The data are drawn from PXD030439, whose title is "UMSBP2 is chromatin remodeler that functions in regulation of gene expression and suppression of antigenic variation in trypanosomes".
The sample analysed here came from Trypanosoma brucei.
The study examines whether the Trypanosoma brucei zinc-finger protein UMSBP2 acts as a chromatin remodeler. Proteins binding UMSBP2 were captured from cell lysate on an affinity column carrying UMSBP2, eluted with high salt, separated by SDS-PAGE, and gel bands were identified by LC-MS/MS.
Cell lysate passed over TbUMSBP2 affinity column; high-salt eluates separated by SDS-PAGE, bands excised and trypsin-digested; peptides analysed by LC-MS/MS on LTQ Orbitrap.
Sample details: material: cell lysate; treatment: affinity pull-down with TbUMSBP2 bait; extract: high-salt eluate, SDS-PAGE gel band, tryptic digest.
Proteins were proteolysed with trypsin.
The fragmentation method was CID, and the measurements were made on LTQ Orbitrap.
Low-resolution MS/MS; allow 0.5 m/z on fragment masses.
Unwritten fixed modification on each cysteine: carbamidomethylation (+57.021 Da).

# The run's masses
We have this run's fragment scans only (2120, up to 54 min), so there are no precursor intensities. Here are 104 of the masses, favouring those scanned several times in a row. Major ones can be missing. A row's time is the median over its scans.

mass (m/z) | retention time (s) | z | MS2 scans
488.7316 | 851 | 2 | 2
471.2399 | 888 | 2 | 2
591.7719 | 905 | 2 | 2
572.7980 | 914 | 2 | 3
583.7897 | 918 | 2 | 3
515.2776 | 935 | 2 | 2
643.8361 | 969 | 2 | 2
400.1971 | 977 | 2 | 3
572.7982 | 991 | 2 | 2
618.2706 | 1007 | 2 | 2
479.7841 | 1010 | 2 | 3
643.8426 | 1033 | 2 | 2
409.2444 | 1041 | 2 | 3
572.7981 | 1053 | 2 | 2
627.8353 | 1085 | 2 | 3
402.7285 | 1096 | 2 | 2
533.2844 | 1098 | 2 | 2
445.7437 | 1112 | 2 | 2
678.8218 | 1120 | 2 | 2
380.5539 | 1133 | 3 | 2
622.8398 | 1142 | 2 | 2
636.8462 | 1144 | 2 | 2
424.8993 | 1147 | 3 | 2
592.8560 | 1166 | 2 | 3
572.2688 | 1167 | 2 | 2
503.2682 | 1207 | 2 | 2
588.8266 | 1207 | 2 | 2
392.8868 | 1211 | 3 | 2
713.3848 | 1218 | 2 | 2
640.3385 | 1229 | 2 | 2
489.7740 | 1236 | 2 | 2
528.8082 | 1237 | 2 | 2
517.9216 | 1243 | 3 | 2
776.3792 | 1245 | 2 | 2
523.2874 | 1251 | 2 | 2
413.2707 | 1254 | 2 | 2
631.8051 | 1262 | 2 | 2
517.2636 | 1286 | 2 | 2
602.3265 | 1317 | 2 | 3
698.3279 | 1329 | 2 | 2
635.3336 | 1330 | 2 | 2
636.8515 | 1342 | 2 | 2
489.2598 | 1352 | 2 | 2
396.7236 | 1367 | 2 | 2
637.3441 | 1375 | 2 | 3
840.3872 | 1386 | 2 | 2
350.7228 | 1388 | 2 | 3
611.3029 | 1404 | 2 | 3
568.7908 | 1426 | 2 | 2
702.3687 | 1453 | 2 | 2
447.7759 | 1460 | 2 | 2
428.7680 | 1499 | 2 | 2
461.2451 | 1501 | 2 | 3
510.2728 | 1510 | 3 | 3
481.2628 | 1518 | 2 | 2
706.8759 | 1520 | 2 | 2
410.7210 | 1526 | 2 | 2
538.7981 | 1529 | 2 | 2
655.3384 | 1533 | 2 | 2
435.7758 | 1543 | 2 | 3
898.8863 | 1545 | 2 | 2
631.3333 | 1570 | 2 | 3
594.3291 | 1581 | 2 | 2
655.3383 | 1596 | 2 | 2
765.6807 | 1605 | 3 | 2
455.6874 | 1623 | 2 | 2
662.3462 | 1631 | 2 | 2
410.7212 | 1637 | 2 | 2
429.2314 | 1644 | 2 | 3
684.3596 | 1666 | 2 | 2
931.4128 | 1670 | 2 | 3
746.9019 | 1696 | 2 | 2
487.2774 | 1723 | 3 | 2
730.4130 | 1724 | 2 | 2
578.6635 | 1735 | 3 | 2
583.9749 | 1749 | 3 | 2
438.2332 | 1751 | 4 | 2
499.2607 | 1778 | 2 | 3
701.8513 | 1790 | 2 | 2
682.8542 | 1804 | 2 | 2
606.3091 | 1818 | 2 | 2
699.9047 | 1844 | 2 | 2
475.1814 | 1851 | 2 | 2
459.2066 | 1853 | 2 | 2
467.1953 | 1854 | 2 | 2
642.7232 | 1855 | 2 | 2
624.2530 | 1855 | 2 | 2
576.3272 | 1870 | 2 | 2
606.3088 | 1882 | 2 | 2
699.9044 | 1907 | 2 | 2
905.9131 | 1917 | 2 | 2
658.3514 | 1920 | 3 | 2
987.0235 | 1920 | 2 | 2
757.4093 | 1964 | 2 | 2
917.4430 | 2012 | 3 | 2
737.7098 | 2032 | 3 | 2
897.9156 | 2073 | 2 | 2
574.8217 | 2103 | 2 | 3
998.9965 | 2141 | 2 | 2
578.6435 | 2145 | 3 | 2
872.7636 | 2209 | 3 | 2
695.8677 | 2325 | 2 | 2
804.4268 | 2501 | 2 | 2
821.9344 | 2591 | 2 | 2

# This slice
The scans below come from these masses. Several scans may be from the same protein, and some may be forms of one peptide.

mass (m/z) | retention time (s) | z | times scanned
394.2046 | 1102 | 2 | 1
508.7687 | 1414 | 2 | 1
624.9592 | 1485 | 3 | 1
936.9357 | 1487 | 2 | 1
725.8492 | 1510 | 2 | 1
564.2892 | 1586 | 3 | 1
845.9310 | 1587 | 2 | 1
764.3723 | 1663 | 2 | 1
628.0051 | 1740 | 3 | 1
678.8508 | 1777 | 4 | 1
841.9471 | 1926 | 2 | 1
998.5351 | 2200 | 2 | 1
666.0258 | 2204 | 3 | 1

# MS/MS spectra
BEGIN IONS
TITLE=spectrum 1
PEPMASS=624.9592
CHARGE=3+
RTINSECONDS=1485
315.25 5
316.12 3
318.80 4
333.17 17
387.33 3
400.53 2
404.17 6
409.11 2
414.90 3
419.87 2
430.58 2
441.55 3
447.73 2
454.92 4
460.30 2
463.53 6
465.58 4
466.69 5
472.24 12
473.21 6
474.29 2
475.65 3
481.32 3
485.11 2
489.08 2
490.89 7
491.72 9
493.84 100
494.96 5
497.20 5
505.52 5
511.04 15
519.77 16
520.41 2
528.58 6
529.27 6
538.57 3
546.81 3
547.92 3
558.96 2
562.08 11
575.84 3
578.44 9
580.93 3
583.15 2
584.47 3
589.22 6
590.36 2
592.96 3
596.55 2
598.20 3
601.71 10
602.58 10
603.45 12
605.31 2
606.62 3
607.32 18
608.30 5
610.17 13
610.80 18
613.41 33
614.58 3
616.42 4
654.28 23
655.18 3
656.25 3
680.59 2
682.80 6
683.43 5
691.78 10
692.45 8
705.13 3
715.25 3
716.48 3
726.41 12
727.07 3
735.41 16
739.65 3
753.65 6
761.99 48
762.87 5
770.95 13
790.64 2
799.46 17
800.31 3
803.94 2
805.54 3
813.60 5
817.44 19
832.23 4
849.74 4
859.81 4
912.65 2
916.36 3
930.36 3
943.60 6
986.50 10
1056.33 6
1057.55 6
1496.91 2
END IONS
Explained peaks: y3 +GTR 333.17, y4 +A 404.17, y6 +YS 654.28, y7 +Y 817.44, y8 +L 930.36, b9++ 472.24, b11++ +LY 610.17, b12++ +Y 691.78, b13++ +S 735.41, b14++ +A 770.95, b10-H2O++ 519.77, b13-H2O++ 726.41, b14-H2O++ 761.99, a6 613.41, b11-H2O++ or b11-NH3++ 601.71, b15++ or y7-H2O 799.46, y6 isotope 655.18
Suggested sequence: HAIGM[Oxidation]DNTSLYYSAGTR
Probability correct: 98%
Could also be: -

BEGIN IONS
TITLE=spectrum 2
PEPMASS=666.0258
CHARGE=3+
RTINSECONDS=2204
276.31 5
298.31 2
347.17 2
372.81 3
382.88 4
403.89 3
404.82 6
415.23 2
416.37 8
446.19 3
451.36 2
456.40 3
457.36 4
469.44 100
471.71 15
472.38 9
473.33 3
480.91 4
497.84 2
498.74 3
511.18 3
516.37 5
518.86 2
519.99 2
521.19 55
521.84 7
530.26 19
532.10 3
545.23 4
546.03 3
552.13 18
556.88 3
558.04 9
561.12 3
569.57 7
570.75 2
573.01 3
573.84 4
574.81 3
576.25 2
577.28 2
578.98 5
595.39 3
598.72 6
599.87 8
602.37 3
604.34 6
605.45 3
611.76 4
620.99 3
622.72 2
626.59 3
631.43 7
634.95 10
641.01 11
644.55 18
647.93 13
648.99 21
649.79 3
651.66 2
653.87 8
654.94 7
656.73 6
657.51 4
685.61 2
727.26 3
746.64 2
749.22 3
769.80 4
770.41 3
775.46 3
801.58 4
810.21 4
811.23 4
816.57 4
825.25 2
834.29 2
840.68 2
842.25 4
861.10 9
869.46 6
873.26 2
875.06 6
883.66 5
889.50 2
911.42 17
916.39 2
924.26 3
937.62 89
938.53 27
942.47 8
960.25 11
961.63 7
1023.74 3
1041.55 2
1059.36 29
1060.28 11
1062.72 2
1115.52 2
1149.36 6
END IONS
Explained peaks: y4 446.19, y9 937.62, y9++ 469.44, b6 576.25, b9 +PAE 873.26, b10 +S 960.25, b11 +V 1059.36, b11++ 530.26, b18++ 861.10, b19++ +T 911.42, b6-H2O 558.04, b10-H2O++ 471.71, b11-H2O++ 521.19, y19++ or b10-H2O 942.47, y9 isotope 938.53, b11 isotope 1060.28
Suggested sequence: LGTCGSPAESVPPLALAVTR
Probability correct: 90%
Could also be: -

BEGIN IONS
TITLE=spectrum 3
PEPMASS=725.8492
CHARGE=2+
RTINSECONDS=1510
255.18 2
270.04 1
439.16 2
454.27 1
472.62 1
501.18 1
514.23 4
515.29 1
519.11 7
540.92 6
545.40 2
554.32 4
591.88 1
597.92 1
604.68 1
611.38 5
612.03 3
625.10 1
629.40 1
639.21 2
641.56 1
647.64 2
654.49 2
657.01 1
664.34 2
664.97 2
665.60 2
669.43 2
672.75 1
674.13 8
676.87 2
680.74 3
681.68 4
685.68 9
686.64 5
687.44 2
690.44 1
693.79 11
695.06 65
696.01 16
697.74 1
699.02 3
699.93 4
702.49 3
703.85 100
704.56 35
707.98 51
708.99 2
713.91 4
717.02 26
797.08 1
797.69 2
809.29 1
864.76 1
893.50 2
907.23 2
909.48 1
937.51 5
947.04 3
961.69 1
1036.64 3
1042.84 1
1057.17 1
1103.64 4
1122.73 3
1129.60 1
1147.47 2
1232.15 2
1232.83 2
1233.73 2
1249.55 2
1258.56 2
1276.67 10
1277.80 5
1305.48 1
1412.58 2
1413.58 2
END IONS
Explained peaks: -
Suggested sequence: no reliable match

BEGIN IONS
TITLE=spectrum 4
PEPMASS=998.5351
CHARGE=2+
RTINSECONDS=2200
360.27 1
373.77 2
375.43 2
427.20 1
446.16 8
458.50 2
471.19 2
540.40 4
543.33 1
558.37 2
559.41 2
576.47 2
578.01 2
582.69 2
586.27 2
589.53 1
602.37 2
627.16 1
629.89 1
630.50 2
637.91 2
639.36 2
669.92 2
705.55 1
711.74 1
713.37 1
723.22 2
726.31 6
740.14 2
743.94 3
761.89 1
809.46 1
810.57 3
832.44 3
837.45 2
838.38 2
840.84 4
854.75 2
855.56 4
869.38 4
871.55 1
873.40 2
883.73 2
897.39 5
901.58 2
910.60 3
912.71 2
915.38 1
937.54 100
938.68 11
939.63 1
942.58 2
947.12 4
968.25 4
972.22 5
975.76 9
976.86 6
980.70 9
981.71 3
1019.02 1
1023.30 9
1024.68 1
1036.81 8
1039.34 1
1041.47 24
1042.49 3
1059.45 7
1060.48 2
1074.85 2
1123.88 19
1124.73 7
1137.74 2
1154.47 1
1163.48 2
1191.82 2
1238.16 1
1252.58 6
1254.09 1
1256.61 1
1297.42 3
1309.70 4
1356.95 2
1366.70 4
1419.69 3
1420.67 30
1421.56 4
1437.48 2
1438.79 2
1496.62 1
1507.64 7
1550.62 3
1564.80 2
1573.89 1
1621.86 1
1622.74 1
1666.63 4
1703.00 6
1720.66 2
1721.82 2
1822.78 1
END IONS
The same neutral mass as scan 2, in a different charge state and at about the same time. Recurring here: that scan's b9, b11, y4 and y9.
Explained peaks: y4 446.16, y9 937.54, y11 +SV 1123.88, y12 +E 1252.58, y14 +PA 1420.67, y15 +S 1507.64, y16 +G 1564.80, b9 873.40, b11 +SV 1059.45, b14 +PPL 1366.70, b15 +A 1437.48, b16 +L 1550.62, b18 +AV 1720.66, b6-H2O 558.37, b11-H2O 1041.47, b15-H2O 1419.69, b18-H2O 1703.00, y9 isotope 938.68, b11-H2O isotope 1042.49, b11 isotope 1060.48, y11 isotope 1124.73, y14 isotope 1421.56, b18 isotope 1721.82
Suggested sequence: LGTCGSPAESVPPLALAVTR
Probability correct: 99%
Could also be: -

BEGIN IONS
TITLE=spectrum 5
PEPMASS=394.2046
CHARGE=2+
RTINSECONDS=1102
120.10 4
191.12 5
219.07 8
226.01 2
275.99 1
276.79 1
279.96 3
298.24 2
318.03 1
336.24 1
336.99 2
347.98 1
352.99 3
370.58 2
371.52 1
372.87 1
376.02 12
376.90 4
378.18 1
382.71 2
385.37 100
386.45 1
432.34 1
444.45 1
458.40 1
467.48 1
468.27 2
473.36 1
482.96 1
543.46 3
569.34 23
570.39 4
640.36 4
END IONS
Explained peaks: y5 569.34, y6 +A 640.36, b2 +FA 219.07, a2 191.12, parent-H2O++ 385.37, y5 isotope 570.39
Suggested sequence: FATGTYK
Probability correct: 95%
Could also be: -

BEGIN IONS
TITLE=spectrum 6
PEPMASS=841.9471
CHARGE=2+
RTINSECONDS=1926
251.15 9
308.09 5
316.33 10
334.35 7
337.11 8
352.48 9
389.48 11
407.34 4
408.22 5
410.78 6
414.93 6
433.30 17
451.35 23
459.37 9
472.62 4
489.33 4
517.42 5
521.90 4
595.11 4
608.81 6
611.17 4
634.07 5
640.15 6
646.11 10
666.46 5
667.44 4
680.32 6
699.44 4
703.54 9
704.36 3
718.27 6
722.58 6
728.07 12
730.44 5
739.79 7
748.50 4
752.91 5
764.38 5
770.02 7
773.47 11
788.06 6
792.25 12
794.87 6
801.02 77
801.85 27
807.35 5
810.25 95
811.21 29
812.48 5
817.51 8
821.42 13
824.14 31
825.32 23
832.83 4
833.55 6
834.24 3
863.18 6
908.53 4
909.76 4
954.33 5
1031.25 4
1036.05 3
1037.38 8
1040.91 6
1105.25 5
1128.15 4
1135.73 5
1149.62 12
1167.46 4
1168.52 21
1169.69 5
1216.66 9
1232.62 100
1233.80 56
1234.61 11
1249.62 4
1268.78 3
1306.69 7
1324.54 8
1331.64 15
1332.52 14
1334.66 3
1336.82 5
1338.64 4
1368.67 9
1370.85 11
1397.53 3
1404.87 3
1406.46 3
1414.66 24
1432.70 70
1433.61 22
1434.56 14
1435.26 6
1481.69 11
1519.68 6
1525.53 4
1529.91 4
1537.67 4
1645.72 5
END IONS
Explained peaks: y5 517.42, y6 +E 646.11, y11 1232.62, y12 +V 1331.64, y12++ 666.46, y13 +T 1432.70, y14++ +L 773.47, b2 +HL 251.15, b3 +T 352.48, b4 +V 451.35, b8 908.53, b9 +E 1037.38, b12 +ELG 1336.82, y13-H2O 1414.66, b4-H2O 433.30, b7-NH3 792.25, b10-NH3 1149.62, b14-NH3 1519.68, y11 isotope 1233.80, y12 isotope 1332.52, y13 isotope 1433.61
Suggested sequence: HLTVPNM[Oxidation]VEELGSLK
Probability correct: 99%
Could also be: -

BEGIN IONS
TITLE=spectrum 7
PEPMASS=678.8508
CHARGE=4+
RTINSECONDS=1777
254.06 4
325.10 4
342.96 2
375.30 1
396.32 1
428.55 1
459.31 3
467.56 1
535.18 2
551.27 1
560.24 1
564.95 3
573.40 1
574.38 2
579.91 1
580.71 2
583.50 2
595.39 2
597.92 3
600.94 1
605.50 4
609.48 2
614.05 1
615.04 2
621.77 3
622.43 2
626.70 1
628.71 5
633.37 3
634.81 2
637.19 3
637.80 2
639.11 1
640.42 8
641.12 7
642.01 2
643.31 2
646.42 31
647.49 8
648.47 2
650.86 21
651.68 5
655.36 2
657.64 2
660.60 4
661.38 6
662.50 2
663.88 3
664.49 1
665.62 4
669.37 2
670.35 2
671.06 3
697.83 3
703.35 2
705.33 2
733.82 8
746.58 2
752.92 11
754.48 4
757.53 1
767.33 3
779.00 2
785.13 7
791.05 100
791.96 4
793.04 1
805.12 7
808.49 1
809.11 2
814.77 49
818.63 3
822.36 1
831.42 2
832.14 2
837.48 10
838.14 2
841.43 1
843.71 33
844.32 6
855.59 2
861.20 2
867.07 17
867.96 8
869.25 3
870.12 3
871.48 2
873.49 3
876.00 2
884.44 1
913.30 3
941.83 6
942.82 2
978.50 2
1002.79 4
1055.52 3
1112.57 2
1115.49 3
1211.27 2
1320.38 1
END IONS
Explained peaks: b7 791.05, b7 isotope 791.96
Suggested sequence: DKALEAYTQAM[Oxidation]QYNASLKPTSPIR
Probability correct: 85%
Could also be: anything else, probability 15%

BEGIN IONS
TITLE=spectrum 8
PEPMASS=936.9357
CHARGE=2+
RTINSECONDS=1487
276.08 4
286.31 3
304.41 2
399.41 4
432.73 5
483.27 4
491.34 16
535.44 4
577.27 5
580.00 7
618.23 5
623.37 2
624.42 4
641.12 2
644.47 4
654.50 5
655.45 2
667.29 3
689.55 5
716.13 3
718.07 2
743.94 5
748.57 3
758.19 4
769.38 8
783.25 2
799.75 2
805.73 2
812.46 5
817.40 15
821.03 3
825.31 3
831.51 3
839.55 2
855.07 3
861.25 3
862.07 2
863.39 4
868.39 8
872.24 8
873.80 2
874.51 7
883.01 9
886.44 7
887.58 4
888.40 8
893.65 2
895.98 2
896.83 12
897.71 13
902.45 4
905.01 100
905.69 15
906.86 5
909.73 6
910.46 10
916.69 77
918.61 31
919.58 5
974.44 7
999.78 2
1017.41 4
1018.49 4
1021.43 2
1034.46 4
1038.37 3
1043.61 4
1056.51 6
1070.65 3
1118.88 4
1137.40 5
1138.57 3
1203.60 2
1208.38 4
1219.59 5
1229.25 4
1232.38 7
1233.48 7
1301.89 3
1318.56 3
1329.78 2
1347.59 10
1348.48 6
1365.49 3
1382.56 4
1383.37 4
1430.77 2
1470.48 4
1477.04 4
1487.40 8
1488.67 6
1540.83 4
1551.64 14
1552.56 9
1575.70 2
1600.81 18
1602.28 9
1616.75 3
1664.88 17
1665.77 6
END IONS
Explained peaks: y2 +TR 276.08, y5 +SAG 491.34, y7 +YY 817.40, y9 +SL 1017.41, y12 +DNT 1347.59, y14 +GM[Oxidation] 1551.64, y15 +I 1664.88, y16++ +A 868.39, b10 1056.51, b11 +Y 1219.59, b12 +Y 1382.56, b14 +SA 1540.83, b6-H2O 623.37, y12 isotope 1348.48, b12 isotope 1383.37, y14 isotope 1552.56, y15 isotope 1665.77
Suggested sequence: HAIGM[Oxidation]DNTSLYYSAGTR
Probability correct: 99%
Could also be: -

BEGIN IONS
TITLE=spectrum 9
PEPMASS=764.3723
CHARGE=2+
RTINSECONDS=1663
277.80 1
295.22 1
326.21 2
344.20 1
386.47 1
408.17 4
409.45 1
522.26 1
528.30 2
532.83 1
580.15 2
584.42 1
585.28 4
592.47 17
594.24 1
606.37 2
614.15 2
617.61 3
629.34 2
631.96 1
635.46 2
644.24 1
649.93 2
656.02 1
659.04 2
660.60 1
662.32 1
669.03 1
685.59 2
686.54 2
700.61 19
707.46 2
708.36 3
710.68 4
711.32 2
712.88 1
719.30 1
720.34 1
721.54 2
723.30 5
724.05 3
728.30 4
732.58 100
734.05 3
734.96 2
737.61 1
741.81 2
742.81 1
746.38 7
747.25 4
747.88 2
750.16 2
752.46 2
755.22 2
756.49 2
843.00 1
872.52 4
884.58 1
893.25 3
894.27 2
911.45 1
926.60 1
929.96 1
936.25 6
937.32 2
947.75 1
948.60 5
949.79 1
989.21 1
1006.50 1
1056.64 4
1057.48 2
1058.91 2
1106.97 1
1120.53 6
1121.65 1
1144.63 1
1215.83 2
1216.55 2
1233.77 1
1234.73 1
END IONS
Explained peaks: y5 592.47, y6 +D 707.46, y8 +QL 948.60, y10 +GD 1120.53, y11++ +L 617.61, b3 +M[Oxidation]FL 408.17, b5 +GD 580.15, b6 +Q 708.36, b8 +LD 936.25, b8 isotope 937.32, y8 isotope 949.79, y10 isotope 1121.65
Suggested sequence: M[Oxidation]FLGDQLDAAM[Oxidation]KR
Probability correct: 90%
Could also be: -

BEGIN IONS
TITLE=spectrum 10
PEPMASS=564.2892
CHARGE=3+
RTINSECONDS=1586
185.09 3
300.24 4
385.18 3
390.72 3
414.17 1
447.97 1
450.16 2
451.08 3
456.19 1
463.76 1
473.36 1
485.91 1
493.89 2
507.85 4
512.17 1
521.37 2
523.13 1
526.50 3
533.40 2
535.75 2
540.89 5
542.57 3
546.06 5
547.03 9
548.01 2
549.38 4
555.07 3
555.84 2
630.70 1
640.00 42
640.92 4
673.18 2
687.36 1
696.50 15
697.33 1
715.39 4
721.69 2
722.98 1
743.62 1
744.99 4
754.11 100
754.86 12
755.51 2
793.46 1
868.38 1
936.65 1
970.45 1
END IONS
Explained peaks: y7++ 390.72, y9++ +SM[Oxidation] 507.85, y11++ +YT 640.00, y12++ +I 696.50, y13++ +D 754.11, y14+++ +I 540.89, b2 +AI 185.09, b3 +D 300.24, y10-H2O++ 549.38, y13-H2O++ 744.99
Suggested sequence: AIDIYTSM[Oxidation]AHPNITK
Probability correct: 90%
Could also be: -

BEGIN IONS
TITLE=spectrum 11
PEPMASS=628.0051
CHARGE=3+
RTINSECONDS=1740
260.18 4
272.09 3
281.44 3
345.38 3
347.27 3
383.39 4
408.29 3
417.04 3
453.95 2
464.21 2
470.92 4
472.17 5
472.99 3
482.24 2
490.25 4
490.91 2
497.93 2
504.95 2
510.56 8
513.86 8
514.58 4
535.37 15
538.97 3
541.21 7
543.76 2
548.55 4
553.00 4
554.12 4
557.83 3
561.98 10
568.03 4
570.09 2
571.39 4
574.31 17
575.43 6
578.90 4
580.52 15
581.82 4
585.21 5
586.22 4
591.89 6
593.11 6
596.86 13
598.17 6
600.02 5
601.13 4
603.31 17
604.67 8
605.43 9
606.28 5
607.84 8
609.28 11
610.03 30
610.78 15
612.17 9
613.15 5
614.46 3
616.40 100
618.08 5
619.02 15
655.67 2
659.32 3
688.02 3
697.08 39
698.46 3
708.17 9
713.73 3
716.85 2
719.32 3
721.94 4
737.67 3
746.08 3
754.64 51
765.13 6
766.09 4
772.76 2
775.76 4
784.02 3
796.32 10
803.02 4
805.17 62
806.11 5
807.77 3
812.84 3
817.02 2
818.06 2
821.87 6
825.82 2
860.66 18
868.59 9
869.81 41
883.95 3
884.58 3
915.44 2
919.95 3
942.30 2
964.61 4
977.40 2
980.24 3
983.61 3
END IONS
Explained peaks: y2 +LK 260.18, y8 884.58, y10++ +GK 535.37, y13++ +LPI 697.08, y14++ +D 754.64, y15++ +T 805.17, y16++ +E 869.81, y17+++ +S 609.28, b5 490.25, b6 +L 603.31, b17++ 868.59, y16-H2O++ 860.66
Suggested sequence: GSETDLPIGKDGTTLHLK
Probability correct: 99%
Could also be: -

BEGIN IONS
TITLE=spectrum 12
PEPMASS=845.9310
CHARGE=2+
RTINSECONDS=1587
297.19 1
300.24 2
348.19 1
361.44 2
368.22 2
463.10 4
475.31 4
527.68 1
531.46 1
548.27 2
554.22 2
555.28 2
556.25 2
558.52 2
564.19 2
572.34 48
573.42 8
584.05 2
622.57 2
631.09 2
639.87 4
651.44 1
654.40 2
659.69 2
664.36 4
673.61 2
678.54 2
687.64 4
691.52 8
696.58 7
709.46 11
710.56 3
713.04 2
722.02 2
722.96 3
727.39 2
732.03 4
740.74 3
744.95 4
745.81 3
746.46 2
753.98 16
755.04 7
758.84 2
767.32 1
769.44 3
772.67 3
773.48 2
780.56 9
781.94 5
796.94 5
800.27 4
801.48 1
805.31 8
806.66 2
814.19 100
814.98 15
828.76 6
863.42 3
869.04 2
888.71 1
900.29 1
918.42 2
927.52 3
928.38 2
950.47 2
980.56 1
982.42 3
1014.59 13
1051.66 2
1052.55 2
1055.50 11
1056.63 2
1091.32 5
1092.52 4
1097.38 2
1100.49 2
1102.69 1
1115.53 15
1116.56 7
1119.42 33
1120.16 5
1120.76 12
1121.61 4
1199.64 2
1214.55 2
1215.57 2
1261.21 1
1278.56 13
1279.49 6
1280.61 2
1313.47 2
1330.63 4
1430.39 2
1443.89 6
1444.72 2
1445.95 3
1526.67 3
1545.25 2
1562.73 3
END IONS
The same neutral mass as scan 10, in a different charge state and at about the same time. Recurring here: scan 10's b3, y11++, y12++ and y13++.
Explained peaks: y4 475.31, y5 +P 572.34, y6 +H 709.46, y7 +A 780.56, y8 +M[Oxidation] 927.52, y9 +S 1014.59, y10 +T 1115.53, y11 +Y 1278.56, y11++ 639.87, y12++ +I 696.58, y13++ +D 753.98, b3 +AID 300.24, b9 982.42, b10 +H 1119.42, b12 +PN 1330.63, b13 +I 1443.89, y6-H2O 691.52, b14-H2O 1526.67, y5 isotope 573.42, y6 isotope 710.56, y8 isotope 928.38, y10 isotope 1116.56, y11 isotope 1279.49, b13 isotope 1444.72
Suggested sequence: AIDIYTSM[Oxidation]AHPNITK
Probability correct: 99%
Could also be: -

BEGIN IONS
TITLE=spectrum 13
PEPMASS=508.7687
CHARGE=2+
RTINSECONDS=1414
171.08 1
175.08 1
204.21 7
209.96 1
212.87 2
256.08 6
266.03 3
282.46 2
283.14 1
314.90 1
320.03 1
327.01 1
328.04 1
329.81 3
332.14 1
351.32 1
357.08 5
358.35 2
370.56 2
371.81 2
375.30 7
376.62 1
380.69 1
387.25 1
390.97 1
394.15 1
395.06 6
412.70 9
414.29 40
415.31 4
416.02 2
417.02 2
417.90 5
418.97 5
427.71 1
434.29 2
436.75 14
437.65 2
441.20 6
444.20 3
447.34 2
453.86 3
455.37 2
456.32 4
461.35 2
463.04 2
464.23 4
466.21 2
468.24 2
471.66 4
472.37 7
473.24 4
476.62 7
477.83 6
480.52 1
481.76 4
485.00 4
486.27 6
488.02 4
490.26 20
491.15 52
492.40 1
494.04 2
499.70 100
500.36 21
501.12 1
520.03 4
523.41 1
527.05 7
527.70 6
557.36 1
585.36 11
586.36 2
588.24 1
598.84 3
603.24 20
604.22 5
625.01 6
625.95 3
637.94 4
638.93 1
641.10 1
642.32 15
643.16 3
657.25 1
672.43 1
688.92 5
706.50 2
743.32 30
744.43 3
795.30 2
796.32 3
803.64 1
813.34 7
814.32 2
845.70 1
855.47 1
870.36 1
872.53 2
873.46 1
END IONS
Compared with scan 11, this peptide measures about 865.47 Da lighter. The peaks in common include that scan's b5 and b6. Moved by the same mass, divided by the ion's charge: scan 11's y16++ to 436.75 (y8++ here).
Explained peaks: y2 +GK 204.21, y4 +PI 414.29, y6 +DL 642.32, y7 +T 743.32, y8++ +E 436.75, b4 375.30, b5 +D 490.26, b6 +L 603.24, b8 +PI 813.34, b3-H2O 256.08, b4-H2O 357.08, b6-H2O 585.36, b8-H2O 795.30, parent-H2O++ 499.70, y4 isotope 415.31, b6-H2O isotope 586.36, b6 isotope 604.22, y6 isotope 643.16, y7 isotope 744.43, b8 isotope 814.32
Suggested sequence: GSETDLPIGK
Probability correct: 99%
Could also be: -

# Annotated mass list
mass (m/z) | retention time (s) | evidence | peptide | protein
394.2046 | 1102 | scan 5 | FATGTYK | Tb08.29H22.830
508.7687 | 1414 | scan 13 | GSETDLPIGK | Tb08.29H22.830
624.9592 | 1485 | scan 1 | HAIGM[Oxidation]DNTSLYYSAGTR | Tb08.29H22.830
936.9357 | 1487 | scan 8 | HAIGM[Oxidation]DNTSLYYSAGTR | Tb08.29H22.830
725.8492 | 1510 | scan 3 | no label | -
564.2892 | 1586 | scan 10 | AIDIYTSM[Oxidation]AHPNITK | Tb08.29H22.830
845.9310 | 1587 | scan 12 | AIDIYTSM[Oxidation]AHPNITK | Tb08.29H22.830
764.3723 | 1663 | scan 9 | M[Oxidation]FLGDQLDAAM[Oxidation]KR | Tb08.29H22.830
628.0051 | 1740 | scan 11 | GSETDLPIGKDGTTLHLK | Tb08.29H22.830
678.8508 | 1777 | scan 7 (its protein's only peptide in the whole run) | DKALEAYTQAM[Oxidation]QYNASLKPTSPIR | 14-3-3-like protein, putative (Q384Y3) (rests on one peptide)
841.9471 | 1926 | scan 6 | HLTVPNM[Oxidation]VEELGSLK | Tb08.29H22.830
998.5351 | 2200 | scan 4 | LGTCGSPAESVPPLALAVTR | Tb08.29H22.830
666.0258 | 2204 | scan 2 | LGTCGSPAESVPPLALAVTR | Tb08.29H22.830

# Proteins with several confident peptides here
- Scans 1, 2, 4, 5, 6, 8, 9, 10, 11, 12 and 13: 8 peptides of Nucleoside phosphorylase, putative (Tb08.29H22.830, Q57VZ2). These scans cover residues 11-28, 70-76, 138-174, 195-209, 256-270 and 317-329 of its 341 residues.